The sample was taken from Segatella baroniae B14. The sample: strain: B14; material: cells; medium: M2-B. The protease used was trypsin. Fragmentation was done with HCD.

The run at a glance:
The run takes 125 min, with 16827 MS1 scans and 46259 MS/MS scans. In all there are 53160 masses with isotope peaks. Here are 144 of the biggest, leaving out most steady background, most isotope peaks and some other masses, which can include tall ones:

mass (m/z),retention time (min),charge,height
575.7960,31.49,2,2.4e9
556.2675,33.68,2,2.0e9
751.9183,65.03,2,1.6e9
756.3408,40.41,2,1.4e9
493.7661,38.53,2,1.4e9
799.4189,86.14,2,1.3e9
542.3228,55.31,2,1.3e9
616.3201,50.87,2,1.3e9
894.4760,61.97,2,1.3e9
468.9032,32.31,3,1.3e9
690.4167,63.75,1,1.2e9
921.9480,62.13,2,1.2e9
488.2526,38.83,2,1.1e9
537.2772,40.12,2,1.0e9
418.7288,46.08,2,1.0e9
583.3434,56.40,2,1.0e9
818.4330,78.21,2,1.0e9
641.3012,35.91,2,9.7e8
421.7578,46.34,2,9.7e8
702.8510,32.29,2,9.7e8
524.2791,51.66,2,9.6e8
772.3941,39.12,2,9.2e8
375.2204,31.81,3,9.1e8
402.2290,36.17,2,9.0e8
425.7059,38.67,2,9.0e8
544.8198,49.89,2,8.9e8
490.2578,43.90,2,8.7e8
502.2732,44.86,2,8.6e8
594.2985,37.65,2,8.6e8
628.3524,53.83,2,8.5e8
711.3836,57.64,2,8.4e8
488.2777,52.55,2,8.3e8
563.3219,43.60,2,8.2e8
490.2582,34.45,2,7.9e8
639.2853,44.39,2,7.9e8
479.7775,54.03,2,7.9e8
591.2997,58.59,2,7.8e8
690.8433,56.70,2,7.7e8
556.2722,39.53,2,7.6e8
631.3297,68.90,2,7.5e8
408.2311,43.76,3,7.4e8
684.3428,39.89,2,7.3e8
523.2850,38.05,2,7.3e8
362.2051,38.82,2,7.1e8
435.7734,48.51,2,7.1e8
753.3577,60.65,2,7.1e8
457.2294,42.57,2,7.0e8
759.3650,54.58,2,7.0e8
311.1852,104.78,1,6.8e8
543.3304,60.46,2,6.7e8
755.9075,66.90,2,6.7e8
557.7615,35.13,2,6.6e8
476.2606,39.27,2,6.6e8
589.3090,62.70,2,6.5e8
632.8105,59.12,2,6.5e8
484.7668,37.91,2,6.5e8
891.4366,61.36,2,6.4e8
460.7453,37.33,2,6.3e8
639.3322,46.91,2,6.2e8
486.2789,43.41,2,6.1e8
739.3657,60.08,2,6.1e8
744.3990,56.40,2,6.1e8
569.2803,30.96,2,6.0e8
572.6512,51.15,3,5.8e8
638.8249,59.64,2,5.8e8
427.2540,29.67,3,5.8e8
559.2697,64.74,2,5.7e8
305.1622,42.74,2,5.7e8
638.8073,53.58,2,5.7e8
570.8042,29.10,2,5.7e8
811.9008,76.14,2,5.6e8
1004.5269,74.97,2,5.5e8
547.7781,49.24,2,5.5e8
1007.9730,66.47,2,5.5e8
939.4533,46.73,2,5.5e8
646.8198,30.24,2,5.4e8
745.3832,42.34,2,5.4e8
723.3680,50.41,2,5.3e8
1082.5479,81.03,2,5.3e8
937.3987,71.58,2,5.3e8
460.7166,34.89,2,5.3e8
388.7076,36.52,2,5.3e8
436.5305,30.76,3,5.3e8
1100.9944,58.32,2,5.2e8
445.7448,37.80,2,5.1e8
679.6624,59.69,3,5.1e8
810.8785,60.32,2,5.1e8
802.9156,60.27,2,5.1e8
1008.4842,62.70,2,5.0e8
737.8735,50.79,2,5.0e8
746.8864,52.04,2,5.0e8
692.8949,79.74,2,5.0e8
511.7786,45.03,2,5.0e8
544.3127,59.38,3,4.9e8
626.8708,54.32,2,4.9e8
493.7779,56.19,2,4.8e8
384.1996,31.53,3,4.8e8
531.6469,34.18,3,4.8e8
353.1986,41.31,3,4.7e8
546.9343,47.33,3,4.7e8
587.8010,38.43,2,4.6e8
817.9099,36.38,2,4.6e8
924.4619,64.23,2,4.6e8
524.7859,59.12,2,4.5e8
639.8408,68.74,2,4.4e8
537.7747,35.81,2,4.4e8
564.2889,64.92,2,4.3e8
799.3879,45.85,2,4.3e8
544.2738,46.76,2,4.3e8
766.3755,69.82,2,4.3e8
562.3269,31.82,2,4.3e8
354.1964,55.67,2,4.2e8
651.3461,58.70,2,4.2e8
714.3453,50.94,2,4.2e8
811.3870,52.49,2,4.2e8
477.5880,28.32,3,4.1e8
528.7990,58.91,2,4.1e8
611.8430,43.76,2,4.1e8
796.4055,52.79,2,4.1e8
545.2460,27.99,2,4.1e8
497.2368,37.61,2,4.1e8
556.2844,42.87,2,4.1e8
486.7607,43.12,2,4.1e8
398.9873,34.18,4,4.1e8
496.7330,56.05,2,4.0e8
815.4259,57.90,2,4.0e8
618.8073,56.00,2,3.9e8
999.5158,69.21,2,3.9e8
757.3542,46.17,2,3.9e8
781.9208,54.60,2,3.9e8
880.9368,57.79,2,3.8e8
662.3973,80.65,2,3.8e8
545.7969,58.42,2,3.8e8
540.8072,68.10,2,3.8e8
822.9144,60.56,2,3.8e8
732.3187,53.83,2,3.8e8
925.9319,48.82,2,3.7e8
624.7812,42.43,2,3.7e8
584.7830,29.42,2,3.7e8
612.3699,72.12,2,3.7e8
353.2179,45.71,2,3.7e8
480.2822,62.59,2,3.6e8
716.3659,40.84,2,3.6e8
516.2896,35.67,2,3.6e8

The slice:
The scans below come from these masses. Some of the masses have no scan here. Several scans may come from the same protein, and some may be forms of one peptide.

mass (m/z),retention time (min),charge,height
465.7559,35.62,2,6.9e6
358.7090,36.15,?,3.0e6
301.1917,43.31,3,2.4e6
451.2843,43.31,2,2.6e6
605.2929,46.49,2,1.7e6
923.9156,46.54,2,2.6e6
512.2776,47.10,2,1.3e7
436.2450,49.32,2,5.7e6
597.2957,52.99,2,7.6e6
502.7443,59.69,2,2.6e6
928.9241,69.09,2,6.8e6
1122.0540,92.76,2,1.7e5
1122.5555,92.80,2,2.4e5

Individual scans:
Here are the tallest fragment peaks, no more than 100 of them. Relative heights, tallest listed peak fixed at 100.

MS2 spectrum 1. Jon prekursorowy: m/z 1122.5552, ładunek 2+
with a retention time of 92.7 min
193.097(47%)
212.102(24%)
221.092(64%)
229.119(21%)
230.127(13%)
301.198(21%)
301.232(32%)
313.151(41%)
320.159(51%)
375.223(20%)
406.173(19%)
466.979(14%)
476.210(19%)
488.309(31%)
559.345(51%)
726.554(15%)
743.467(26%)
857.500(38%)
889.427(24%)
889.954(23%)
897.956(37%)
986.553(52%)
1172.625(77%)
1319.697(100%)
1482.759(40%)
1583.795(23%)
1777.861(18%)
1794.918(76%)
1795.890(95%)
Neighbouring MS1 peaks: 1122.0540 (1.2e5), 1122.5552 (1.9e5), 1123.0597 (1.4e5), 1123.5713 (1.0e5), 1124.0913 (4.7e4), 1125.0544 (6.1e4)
Peak annotations: y3 +LDK at 375.223, y4 +L at 488.309, y5 +A at 559.345, y7 +AI at 743.467, y8 +N at 857.500, y9 +E at 986.553, y10 +W at 1172.625, y11 +F at 1319.697, y12 +Y at 1482.759, y13 +T at 1583.795, y15 +PN at 1794.918, y15++ at 897.956, b2 +GY at 221.092, b3 +V at 320.159, y15-NH3 at 1777.861, y15-NH3++ at 889.427, a2 at 193.097, internal-PN at 212.102, internal-VE at 229.119, internal-PNT at 313.151, internal-PNTY at 476.210
Potential peptides:
* GYVEPNTYFWENAIALLDK as its M+1 isotope, secure
Source protein: YARHG domain-containing protein (PBR_0857, D8E0N2, Segatella baroniae)

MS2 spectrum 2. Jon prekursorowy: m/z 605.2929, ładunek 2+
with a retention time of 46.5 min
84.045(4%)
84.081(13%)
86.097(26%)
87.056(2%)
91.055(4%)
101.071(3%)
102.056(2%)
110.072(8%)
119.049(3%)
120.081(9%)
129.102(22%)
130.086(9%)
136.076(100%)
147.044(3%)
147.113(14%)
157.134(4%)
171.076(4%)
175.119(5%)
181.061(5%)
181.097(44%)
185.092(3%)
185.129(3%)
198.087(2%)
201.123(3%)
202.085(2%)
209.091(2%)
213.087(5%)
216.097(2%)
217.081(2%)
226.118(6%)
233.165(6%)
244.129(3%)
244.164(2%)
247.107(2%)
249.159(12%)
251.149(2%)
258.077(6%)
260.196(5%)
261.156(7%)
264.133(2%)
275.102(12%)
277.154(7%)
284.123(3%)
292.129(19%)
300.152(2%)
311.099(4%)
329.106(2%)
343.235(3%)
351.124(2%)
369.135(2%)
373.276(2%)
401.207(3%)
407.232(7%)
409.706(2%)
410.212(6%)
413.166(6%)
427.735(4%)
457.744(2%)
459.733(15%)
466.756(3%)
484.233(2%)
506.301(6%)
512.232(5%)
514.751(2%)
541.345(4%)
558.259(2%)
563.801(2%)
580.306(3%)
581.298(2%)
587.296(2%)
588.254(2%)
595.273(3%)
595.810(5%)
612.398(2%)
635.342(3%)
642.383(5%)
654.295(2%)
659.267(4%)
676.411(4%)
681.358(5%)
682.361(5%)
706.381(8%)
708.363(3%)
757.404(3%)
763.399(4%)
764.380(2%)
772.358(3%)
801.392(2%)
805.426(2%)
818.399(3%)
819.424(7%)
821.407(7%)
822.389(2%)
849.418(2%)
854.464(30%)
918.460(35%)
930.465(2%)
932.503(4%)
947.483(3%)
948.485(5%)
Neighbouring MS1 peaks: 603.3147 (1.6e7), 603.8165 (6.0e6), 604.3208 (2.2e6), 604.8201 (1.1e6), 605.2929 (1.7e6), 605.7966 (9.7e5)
Peak annotations: y1 +K at 147.113, y2 +L at 260.196, y3 +M(+15.99) at 407.232, y4 +V at 506.301, y5 +E at 635.342, y6 +A at 706.381, y7 +D at 821.407, y8 +P at 918.460, y8++ at 459.733, b2 +YQ at 292.129, y1-H2O at 129.102, y1-NH3 at 130.086, y3-CH4SO at 343.235, y6-CH4SO at 642.383, y7-CH4SO at 757.404, y8-CH4SO at 854.464, y8-CH4SO++ at 427.735, b2-NH3 at 275.102, a2 at 264.133, internal-PD-CO at 185.092, internal-PD at 213.087, internal-QP at 226.118, internal-PDA at 284.123, internal-AEV at 300.152, internal-PDAE at 413.166, internal-PDAEV at 512.232, internal-PDAEVM(+15.99) at 659.267, Imm-E-H2O at 84.045, Imm-K-NH3 at 84.081, Imm-L/I at 86.097, Imm-Q at 101.071, Imm-E at 102.056, Imm-Y at 136.076
Potential peptides:
* YQPDAEVM(+15.99)LK, secure
Source protein: YARHG domain-containing protein (PBR_0857, D8E0N2, Segatella baroniae)

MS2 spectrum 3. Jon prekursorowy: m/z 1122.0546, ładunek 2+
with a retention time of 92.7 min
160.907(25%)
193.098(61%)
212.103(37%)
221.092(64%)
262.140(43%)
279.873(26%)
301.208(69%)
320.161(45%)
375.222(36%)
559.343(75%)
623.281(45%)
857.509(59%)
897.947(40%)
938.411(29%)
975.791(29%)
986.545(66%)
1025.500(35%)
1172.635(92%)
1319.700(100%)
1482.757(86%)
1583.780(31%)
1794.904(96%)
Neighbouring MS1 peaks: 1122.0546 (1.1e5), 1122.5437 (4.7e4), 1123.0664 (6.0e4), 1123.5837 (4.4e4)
Peak annotations: y2 +DK at 262.140, y3 +L at 375.222, y5 +AL at 559.343, y8 +NAI at 857.509, y9 +E at 986.545, y10 +W at 1172.635, y11 +F at 1319.700, y12 +Y at 1482.757, y13 +T at 1583.780, y15 +PN at 1794.904, y15++ at 897.947, b2 +GY at 221.092, b3 +V at 320.161, a2 at 193.098, internal-PN at 212.103, internal-PNTYF at 623.281
Potential peptides:
* GYVEPNTYFWENAIALLDK, secure
Source protein: YARHG domain-containing protein (PBR_0857, D8E0N2, Segatella baroniae)

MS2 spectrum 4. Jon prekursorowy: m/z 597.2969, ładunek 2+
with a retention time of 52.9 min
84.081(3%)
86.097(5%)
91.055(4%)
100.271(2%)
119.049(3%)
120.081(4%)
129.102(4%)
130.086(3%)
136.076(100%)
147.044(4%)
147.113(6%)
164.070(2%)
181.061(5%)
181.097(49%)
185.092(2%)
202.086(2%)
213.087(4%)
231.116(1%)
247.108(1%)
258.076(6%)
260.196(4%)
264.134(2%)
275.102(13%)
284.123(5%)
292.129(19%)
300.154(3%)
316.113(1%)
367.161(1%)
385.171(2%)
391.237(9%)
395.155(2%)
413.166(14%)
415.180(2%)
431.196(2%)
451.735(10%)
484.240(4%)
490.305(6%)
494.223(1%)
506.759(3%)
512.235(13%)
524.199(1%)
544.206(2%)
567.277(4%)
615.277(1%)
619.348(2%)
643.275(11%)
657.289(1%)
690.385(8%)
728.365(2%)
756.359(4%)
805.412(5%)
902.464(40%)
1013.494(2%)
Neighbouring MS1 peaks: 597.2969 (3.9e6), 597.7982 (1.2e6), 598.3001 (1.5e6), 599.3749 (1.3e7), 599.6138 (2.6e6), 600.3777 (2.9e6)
Relative to scan 2, the neutral mass is about 15.99 Da lighter. The peaks in common include that scan's b2, y1 and y2. Moved by the same mass: that scan's y3 to 391.237, y4 to 490.305, y5 to 619.348, y6 to 690.385, y7 to 805.412.
Peak annotations: y1 +K at 147.113, y2 +L at 260.196, y3 +M at 391.237, y4 +V at 490.305, y5 +E at 619.348, y6 +A at 690.385, y7 +D at 805.412, y8 +P at 902.464, y8++ at 451.735, b2 +YQ at 292.129, y1-H2O at 129.102, y1-NH3 at 130.086, y9-NH3 at 1013.494, y9-H2O++ at 506.759, b2-NH3 at 275.102, a2 at 264.134, internal-PD-CO at 185.092, internal-PD at 213.087, internal-VM at 231.116, internal-PDA at 284.123, internal-AEV at 300.154, internal-DAE at 316.113, internal-PDAE at 413.166, internal-DAEV at 415.180, internal-AEVM at 431.196, internal-PDAEV at 512.235, internal-PDAEVM at 643.275, Imm-K-NH3 at 84.081, Imm-L/I at 86.097, Imm-Y at 136.076
Potential peptides:
* YQPDAEVMLK, secure
Source protein: YARHG domain-containing protein (PBR_0857, D8E0N2, Segatella baroniae)

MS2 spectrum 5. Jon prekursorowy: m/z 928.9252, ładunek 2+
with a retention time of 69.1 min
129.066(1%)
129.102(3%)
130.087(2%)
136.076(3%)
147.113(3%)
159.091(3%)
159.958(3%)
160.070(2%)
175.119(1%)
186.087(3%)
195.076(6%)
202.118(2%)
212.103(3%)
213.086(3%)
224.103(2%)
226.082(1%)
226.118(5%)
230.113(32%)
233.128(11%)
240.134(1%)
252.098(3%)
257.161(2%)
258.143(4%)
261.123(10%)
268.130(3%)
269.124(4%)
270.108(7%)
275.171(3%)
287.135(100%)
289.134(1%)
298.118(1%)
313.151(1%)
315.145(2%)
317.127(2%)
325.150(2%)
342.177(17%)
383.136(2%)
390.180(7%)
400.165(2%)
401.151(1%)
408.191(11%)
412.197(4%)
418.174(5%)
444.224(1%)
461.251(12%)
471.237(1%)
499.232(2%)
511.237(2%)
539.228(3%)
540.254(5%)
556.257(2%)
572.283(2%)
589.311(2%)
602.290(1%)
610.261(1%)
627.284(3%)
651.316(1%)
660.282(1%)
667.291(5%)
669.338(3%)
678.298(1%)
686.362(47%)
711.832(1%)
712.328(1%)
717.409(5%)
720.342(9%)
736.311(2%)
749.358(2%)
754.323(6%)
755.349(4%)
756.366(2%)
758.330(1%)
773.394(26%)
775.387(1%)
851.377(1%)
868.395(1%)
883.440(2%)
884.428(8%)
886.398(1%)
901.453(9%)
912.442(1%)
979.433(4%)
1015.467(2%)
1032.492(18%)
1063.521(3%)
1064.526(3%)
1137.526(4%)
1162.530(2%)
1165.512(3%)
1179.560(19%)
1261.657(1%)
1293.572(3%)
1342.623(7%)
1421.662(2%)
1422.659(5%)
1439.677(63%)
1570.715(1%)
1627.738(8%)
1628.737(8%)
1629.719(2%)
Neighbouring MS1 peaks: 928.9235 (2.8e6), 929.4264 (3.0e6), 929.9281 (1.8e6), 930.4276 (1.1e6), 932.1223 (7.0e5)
Peak annotations: y1 +K at 147.113, y2 +Q at 275.171, y3 +W at 461.251, y4 +Q at 589.311, y5 +P at 686.362, y6 +S at 773.394, y7 +Q at 901.453, y8 +M at 1032.492, y9 +F at 1179.560, y10 +Y at 1342.623, y11 +P at 1439.677, y11++ at 720.342, y12 +M at 1570.715, y13 +G at 1627.738, b2 +TQ at 230.113, b3 +G at 287.135, b4 +M at 418.174, b6 +PY at 678.298, y1-H2O at 129.102, y1-NH3 at 130.087, y2-H2O at 257.161, y2-NH3 at 258.143, y3-NH3 at 444.224, y4-NH3 at 572.283, y5-NH3 at 669.338, y6-NH3 at 756.366, y7-H2O at 883.440, y7-NH3 at 884.428, y8-NH3 at 1015.467, y9-NH3 at 1162.530, y11-H2O at 1421.662, y11-NH3 at 1422.659, y11-NH3++ at 711.832, b2-H2O at 212.103, b2-NH3 at 213.086, b3-H2O at 269.124, b3-NH3 at 270.108, b4-H2O at 400.165, b4-NH3 at 401.151, b6-H2O at 660.282, a2 at 202.118, a4 at 390.180, internal-QG at 186.087, internal-PQ at 226.118, internal-PY-CO at 233.128, internal-PY at 261.123, internal-QSP at 313.151, internal-QW at 315.145, internal-QGM at 317.127, internal-PYF at 408.191, internal-PQW at 412.197, internal-SPQW at 499.232, internal-MPYF at 539.228, internal-PQWQ at 540.254, internal-PYFMQ at 667.291, internal-PYFMQS at 754.323, Imm-Y at 136.076, Imm-W at 159.091, y11-NH3++ iso1 at 712.328, y13 iso1 at 1628.737
Potential peptides:
* TQGMPYFMQSPQWQK, secure
Source protein: YARHG domain-containing protein (PBR_0857, D8E0N2, Segatella baroniae)

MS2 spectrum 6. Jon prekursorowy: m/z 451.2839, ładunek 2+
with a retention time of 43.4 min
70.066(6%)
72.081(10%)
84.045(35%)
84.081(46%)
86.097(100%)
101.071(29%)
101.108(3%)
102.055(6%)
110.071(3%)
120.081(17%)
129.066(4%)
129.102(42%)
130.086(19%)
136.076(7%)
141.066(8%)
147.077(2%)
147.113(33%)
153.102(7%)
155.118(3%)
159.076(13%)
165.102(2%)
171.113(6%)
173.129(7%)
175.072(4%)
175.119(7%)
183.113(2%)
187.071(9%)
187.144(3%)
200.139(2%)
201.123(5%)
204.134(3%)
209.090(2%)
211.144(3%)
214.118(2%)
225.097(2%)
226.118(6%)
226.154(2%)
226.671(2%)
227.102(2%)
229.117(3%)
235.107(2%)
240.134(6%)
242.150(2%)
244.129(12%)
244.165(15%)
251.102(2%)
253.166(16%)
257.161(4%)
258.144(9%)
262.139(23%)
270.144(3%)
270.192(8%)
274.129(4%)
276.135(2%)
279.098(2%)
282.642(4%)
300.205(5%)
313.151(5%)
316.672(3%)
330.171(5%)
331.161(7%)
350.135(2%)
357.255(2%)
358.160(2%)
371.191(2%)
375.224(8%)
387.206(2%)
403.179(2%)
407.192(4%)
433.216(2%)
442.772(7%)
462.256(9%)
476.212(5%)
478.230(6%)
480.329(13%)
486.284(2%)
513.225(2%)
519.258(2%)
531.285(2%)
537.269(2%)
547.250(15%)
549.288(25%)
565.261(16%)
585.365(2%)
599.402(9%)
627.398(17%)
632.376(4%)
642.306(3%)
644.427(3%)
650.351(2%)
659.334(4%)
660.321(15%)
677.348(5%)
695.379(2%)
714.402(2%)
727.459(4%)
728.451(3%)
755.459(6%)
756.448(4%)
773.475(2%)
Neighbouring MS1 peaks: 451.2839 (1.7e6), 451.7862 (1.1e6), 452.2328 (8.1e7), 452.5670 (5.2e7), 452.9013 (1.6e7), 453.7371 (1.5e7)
Peak annotations: y1 +K at 147.113, y5 at 632.376, b2 +IR at 270.192, b4 +PL at 480.329, b5 +F at 627.398, b6 +Q at 755.459, y1-H2O at 129.102, y1-NH3 at 130.086, y2-H2O at 257.161, y2-NH3 at 258.144, b2-NH3 at 253.166, a5 at 599.402, a6 at 727.459, precursor-NH3++ at 442.772, Imm-P at 70.066, Imm-Q-NH3 at 84.045, Imm-K-NH3 at 84.081, Imm-L/I at 86.097, Imm-Q at 101.071, Imm-K at 101.108, Imm-F at 120.081
Potential peptides:
* IRPLFQK, probable
Source protein: YARHG domain-containing protein (PBR_0857, D8E0N2, Segatella baroniae)
Likely interfering peptide: KDYASLQSSLDK/3 at m/z 452.23, with b2 at 244.129, y2 at 262.139, y3 at 375.224, b3 at 407.192, y4 at 462.256, b4 at 478.230, y5 at 549.288, b5 at 565.261, y6 at 677.348

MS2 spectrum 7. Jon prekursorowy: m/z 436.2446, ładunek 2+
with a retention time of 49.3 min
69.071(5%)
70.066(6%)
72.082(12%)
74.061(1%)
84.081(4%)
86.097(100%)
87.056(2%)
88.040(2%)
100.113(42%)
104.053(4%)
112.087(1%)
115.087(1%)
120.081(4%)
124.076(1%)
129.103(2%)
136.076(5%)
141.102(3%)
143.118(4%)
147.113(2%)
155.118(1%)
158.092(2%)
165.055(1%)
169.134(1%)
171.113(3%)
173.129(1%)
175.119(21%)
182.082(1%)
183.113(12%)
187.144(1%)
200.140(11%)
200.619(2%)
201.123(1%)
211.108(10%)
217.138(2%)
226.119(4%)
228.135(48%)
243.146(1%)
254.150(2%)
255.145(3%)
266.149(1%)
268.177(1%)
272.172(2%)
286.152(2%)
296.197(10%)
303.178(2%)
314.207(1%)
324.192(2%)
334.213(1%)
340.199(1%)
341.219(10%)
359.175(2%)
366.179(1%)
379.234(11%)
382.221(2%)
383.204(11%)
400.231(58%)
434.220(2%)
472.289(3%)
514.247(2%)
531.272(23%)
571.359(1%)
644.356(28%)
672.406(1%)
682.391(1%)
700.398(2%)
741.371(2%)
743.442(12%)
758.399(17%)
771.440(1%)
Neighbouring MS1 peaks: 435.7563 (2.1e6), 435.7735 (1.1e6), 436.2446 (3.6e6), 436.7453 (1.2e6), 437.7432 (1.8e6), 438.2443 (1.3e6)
Peak annotations: y1 +R at 175.119, y2 +Q at 303.178, y3 +P at 400.231, y4 +M at 531.272, y5 +L at 644.356, y6 +N at 758.399, b2 +IN at 228.135, b3 +L at 341.219, y1-NH3 at 158.092, y2-NH3 at 286.152, y3-H2O at 382.221, y3-NH3 at 383.204, y4-NH3 at 514.247, y6-NH3 at 741.371, b2-NH3 at 211.108, b3-NH3 at 324.192, a2 at 200.140, internal-PQ at 226.119, internal-NLM at 359.175, Imm-P at 70.066, Imm-L/I at 86.097, Imm-N at 87.056, Imm-M at 104.053, Imm-R-NH3 at 112.087
Potential peptides:
* INLMPQR, secure
Source protein: YARHG domain-containing protein (PBR_0857, D8E0N2, Segatella baroniae)

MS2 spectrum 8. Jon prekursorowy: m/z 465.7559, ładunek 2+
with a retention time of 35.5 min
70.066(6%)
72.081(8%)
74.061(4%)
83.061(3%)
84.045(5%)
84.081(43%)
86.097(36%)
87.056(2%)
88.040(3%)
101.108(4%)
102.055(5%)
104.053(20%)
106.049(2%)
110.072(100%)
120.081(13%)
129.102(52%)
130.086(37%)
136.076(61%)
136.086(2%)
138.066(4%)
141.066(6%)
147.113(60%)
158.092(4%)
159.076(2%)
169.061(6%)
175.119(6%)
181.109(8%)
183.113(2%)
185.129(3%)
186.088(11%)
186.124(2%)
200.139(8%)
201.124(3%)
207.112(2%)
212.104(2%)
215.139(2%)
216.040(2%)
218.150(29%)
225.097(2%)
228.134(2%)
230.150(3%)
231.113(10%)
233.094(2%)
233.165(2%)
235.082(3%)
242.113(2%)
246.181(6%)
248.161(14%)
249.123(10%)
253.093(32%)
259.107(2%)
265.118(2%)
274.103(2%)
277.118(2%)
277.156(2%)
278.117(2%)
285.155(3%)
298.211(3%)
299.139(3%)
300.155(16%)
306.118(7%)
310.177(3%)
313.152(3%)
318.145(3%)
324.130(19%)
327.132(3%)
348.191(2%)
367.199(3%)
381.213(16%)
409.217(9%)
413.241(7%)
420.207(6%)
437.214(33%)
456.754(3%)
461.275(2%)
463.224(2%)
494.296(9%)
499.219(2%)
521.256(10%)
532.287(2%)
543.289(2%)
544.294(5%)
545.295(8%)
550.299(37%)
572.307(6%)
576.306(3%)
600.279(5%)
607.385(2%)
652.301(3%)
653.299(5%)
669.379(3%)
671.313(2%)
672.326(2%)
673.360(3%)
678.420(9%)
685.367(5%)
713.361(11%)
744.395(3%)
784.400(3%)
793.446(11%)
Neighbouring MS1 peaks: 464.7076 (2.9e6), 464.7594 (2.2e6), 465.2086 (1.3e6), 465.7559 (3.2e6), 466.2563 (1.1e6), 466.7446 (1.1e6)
Peak annotations: y1 +K at 147.113, y2 +A at 218.150, y3 +Y at 381.213, y4 +L at 494.296, y5 +I at 607.385, y6 +A at 678.420, y7 +D at 793.446, b2 +HD at 253.093, b3 +A at 324.130, b4 +I at 437.214, b5 +L at 550.299, b6 +Y at 713.361, b7 +A at 784.400, y1-H2O at 129.102, y1-NH3 at 130.086, y2-H2O at 200.139, y2-NH3 at 201.124, b2-H2O at 235.082, b3-H2O at 306.118, b5-H2O at 532.287, a2 at 225.097, a4 at 409.217, a6 at 685.367, precursor-H2O++ at 456.754, internal-AI at 185.129, internal-LY at 277.156, internal-AIL at 298.211, internal-DAI at 300.155, internal-LYA at 348.191, internal-DAIL at 413.241, internal-AILY at 461.275, Imm-K-NH3 at 84.081, Imm-L/I at 86.097, Imm-D at 88.040, Imm-K at 101.108, Imm-H at 110.072, Imm-Y at 136.076
Potential peptides:
* HDAILYAK, secure
Source protein: YARHG domain-containing protein (PBR_0857, D8E0N2, Segatella baroniae)

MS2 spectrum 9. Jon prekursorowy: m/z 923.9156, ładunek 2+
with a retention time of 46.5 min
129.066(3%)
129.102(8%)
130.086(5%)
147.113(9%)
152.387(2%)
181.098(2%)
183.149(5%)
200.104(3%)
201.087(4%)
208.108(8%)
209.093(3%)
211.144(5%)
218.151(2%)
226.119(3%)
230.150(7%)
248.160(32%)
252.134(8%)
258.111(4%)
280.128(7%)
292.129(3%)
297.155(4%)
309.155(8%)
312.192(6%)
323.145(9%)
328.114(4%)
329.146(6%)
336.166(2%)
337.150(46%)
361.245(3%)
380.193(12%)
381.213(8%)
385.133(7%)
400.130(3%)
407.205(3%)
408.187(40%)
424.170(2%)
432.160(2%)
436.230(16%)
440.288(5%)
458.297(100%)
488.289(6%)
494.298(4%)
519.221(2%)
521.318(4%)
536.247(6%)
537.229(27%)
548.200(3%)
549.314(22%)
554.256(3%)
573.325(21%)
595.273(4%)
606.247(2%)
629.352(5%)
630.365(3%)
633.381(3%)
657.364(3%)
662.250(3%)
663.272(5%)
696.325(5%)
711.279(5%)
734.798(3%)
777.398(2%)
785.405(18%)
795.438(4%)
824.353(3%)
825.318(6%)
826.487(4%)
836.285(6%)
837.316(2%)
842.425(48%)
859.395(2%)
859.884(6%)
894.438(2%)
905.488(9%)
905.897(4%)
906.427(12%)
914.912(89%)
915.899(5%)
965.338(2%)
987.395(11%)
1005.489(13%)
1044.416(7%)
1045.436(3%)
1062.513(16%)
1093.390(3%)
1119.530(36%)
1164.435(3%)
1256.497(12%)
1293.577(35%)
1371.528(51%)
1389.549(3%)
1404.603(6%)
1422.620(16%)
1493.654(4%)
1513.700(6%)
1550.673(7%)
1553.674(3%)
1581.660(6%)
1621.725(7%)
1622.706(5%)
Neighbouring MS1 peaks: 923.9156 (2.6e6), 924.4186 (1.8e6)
Peak annotations: y1 +K at 147.113, y2 +T at 248.160, y3 +I at 361.245, y4 +P at 458.297, y5 +D at 573.325, y7 +PD at 785.405, y8 +G at 842.425, y9 +Y at 1005.489, y10 +G at 1062.513, y11 +G at 1119.530, y12 +C(+71.04) at 1293.577, y13 +E at 1422.620, y14 +A at 1493.654, y15 +G at 1550.673, y16 +A at 1621.725, y17++ +P at 859.884, b2 +QP at 226.119, b3 +A at 297.155, b6 +GAE at 554.256, b14 at 1389.549, y1-H2O at 129.102, y1-NH3 at 130.086, y2-H2O at 230.150, y4-H2O at 440.288, y13-H2O at 1404.603, b2-H2O at 208.108, b2-NH3 at 209.093, b3-NH3 at 280.128, b4-H2O at 336.166, b4-NH3 at 337.150, b5-H2O at 407.205, b5-NH3 at 408.187, b6-H2O at 536.247, b6-NH3 at 537.229, b7-NH3 at 711.279, b9-NH3 at 825.318, b10-H2O at 987.395, b11-H2O at 1044.416, b13-H2O at 1256.497, b14-H2O at 1371.528, b16-H2O at 1581.660, precursor-H2O++ at 914.912, internal-AG at 129.066, internal-PI-CO at 183.149, internal-AGA at 200.104, internal-AE at 201.087, internal-PI at 211.144, internal-PIT at 312.192, internal-PDD at 328.114, internal-AGAE at 329.146, internal-GPDD at 385.133
Potential peptides:
* QPAGAEC(+71.04)GGYGPDDPITK, probable
Source protein: YARHG domain-containing protein (PBR_0857, D8E0N2, Segatella baroniae)

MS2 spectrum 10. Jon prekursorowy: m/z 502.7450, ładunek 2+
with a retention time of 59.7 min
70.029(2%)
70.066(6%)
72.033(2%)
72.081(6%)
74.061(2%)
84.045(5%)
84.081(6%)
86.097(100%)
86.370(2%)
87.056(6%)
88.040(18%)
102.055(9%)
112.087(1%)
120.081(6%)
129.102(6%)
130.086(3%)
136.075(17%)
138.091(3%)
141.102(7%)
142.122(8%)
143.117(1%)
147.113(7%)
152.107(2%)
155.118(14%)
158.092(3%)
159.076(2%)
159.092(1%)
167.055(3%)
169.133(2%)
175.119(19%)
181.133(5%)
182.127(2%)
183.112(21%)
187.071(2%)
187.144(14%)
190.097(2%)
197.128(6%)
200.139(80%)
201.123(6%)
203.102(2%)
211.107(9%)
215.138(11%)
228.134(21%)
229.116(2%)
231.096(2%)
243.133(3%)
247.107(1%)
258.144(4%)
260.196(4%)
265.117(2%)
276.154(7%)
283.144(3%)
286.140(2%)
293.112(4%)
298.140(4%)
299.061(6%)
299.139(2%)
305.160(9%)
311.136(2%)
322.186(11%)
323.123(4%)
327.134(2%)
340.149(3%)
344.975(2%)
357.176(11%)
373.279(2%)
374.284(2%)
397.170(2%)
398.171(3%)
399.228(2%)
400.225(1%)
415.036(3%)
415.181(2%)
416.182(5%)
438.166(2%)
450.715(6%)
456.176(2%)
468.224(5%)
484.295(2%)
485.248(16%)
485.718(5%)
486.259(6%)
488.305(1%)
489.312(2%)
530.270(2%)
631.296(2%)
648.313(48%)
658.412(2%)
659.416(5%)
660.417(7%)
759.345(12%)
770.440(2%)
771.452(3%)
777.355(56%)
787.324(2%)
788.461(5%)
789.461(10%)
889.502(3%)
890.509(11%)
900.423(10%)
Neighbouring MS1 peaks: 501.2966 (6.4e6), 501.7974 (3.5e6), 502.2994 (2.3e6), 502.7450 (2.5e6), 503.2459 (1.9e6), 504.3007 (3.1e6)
Peak annotations: y1 +R at 175.119, y2 +F at 322.186, y3 +Y at 485.248, y4 +Y at 648.313, y5 +E at 777.355, b2 +NL at 228.134, b3 +E at 357.176, y1-NH3 at 158.092, y2-NH3 at 305.160, y3-NH3 at 468.224, y5-H2O at 759.345, b2-NH3 at 211.107, b3-NH3 at 340.149, a1 at 87.056, a2 at 200.139, internal-LE-CO at 215.138, internal-LE at 243.133, internal-EY-CO at 265.117, internal-YF-CO at 283.144, internal-EY at 293.112, internal-YY-CO at 299.139, internal-YF at 311.136, internal-YY at 327.134, internal-EYY-H2O at 438.166, internal-EYY at 456.176, Imm-E-H2O at 84.045, Imm-L/I at 86.097, Imm-E at 102.055, Imm-R-NH3 at 112.087, Imm-F at 120.081, Imm-Y at 136.075
Potential peptides:
* NLEYYFR, secure
Source protein: YARHG domain-containing protein (PBR_0857, D8E0N2, Segatella baroniae)

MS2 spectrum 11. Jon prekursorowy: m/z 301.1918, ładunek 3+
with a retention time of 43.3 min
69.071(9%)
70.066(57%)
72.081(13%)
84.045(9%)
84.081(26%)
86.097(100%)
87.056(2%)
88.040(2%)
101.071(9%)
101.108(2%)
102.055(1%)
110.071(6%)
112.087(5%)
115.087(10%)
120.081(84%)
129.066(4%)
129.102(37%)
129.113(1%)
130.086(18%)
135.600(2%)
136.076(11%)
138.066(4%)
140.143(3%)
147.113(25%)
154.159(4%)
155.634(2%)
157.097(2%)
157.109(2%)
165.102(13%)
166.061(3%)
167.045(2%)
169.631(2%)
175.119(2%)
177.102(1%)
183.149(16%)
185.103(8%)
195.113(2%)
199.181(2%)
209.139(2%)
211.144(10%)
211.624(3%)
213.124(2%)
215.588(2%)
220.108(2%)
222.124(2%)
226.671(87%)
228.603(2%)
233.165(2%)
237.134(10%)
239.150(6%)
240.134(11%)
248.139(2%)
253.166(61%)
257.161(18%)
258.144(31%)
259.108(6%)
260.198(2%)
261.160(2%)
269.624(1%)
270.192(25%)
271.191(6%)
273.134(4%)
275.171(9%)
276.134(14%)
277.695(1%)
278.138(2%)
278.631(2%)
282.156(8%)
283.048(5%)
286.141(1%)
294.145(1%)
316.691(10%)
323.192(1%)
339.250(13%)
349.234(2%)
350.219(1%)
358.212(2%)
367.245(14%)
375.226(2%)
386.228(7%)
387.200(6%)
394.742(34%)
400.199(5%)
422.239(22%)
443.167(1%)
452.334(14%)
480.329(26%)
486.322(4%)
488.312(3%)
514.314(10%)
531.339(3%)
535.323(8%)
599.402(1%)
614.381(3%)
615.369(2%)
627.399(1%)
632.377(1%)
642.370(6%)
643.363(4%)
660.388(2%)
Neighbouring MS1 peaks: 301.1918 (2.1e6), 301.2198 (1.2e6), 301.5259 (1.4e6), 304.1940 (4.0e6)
The same neutral mass as scan 6, in a different charge state and at about the same time. The peaks in common include that scan's b2, b4, b5, y1 and y5.
Peak annotations: y1 +K at 147.113, y2 +Q at 275.171, y3 +F at 422.239, y3++ at 211.624, y4 +L at 535.323, y5 +P at 632.377, y5++ at 316.691, y6++ +R at 394.742, b2 +IR at 270.192, b2++ at 135.600, b3 +P at 367.245, b4 +L at 480.329, b5 +F at 627.399, y1-H2O at 129.102, y1-NH3 at 130.086, y2-H2O at 257.161, y2-NH3 at 258.144, y6-NH3++ at 386.228, b2-NH3 at 253.166, b3-H2O at 349.234, b3-NH3 at 350.219, b3-H2O++ at 175.119, a3 at 339.250, a4 at 452.334, a5 at 599.402, internal-PL-CO at 183.149, internal-PL at 211.144, internal-LF-CO at 233.165, internal-FQ-CO at 248.139, internal-LF at 261.160, internal-FQ at 276.134, internal-PLF at 358.212, internal-RPLF at 514.314, Imm-P at 70.066, Imm-Q-NH3 at 84.045, Imm-K-NH3 at 84.081, Imm-L/I at 86.097, Imm-Q at 101.071, Imm-K at 101.108, Imm-R-NH3 at 112.087, Imm-F at 120.081, Imm-R at 129.113
Potential peptides:
* IRPLFQK, secure
Source protein: YARHG domain-containing protein (PBR_0857, D8E0N2, Segatella baroniae)

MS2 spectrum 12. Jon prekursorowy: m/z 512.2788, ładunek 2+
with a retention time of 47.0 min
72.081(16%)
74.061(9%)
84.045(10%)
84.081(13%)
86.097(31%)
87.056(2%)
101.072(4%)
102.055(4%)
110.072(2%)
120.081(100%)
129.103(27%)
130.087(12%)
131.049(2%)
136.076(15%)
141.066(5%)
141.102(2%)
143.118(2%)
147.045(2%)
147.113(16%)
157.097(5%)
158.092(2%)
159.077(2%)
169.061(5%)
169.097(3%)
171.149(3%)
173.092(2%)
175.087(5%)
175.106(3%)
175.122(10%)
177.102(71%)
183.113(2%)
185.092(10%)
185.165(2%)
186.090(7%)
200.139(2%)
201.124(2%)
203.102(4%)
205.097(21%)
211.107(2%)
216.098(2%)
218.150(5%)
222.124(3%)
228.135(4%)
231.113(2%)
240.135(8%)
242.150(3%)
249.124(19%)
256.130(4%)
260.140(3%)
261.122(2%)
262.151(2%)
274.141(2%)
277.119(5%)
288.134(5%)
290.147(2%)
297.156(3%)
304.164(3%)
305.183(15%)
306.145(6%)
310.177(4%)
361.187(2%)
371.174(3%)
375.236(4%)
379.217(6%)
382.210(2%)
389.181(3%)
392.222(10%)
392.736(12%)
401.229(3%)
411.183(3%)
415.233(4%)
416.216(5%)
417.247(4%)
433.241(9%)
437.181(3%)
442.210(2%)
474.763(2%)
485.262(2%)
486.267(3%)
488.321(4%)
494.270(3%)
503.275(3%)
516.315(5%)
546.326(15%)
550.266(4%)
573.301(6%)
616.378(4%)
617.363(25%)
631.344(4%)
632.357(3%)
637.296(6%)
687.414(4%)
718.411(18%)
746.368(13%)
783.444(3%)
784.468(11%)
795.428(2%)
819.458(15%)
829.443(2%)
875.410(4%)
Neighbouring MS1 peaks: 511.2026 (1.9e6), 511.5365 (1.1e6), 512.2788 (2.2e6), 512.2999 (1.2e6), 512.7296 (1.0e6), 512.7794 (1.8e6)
Peak annotations: y1 +K at 147.113, y2 +A at 218.150, y3 +S at 305.183, y4 +Q at 433.241, y5 +L at 546.326, y6 +A at 617.363, y7 +T at 718.411, y8 +T at 819.458, b2 +GF at 205.097, b3 +T at 306.145, y1-H2O at 129.103, y1-NH3 at 130.087, y2-H2O at 200.139, y2-NH3 at 201.124, y4-H2O at 415.233, y4-NH3 at 416.216, y8-H2O++ at 401.229, y9-H2O++ at 474.763, b3-H2O at 288.134, b4-H2O at 389.181, b6-H2O at 573.301, a2 at 177.102, precursor-H2O++ at 503.275, internal-SA-H2O at 141.066, internal-SA at 159.077, internal-TA at 173.092, internal-TT-CO at 175.106, internal-TT-H2O at 185.092, internal-TT at 203.102, internal-QS at 216.098, internal-FT-H2O at 231.113, internal-LQ at 242.150, internal-FT at 249.124, internal-TTA-H2O at 256.130, internal-TTA at 274.141, Imm-T at 74.061, Imm-Q-NH3 at 84.045, Imm-K-NH3 at 84.081, Imm-L/I at 86.097, Imm-Q at 101.072, Imm-F at 120.081
Potential peptides:
* GFTTALQSAK, secure
Source protein: YARHG domain-containing protein (PBR_0857, D8E0N2, Segatella baroniae)

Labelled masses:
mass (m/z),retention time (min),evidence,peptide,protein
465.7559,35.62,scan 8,HDAILYAK,YARHG domain-containing protein (D8E0N2)
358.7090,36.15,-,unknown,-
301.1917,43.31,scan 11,IRPLFQK,YARHG domain-containing protein (D8E0N2)
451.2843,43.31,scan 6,IRPLFQK,YARHG domain-containing protein (D8E0N2)
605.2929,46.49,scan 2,YQPDAEVM(+15.99)LK,YARHG domain-containing protein (D8E0N2)
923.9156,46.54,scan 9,QPAGAEC(+71.04)GGYGPDDPITK,YARHG domain-containing protein (D8E0N2)
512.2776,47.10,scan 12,GFTTALQSAK,YARHG domain-containing protein (D8E0N2)
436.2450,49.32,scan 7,INLMPQR,YARHG domain-containing protein (D8E0N2)
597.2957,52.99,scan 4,YQPDAEVMLK,YARHG domain-containing protein (D8E0N2)
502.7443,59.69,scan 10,NLEYYFR,YARHG domain-containing protein (D8E0N2)
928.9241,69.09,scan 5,TQGMPYFMQSPQWQK,YARHG domain-containing protein (D8E0N2)
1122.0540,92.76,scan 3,GYVEPNTYFWENAIALLDK,YARHG domain-containing protein (D8E0N2)
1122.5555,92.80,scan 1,GYVEPNTYFWENAIALLDK as its M+1 isotope,YARHG domain-containing protein (D8E0N2)

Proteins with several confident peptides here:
- Scans 1, 2, 3, 4, 5, 6, 7, 8, 9, 10, 11 and 12: 9 peptides of YARHG domain-containing protein (PBR_0857, D8E0N2, Segatella baroniae). These scans cover residues 292-298, 391-397, 403-419, 463-472, 498-512 and 527-571 of its 761 residues.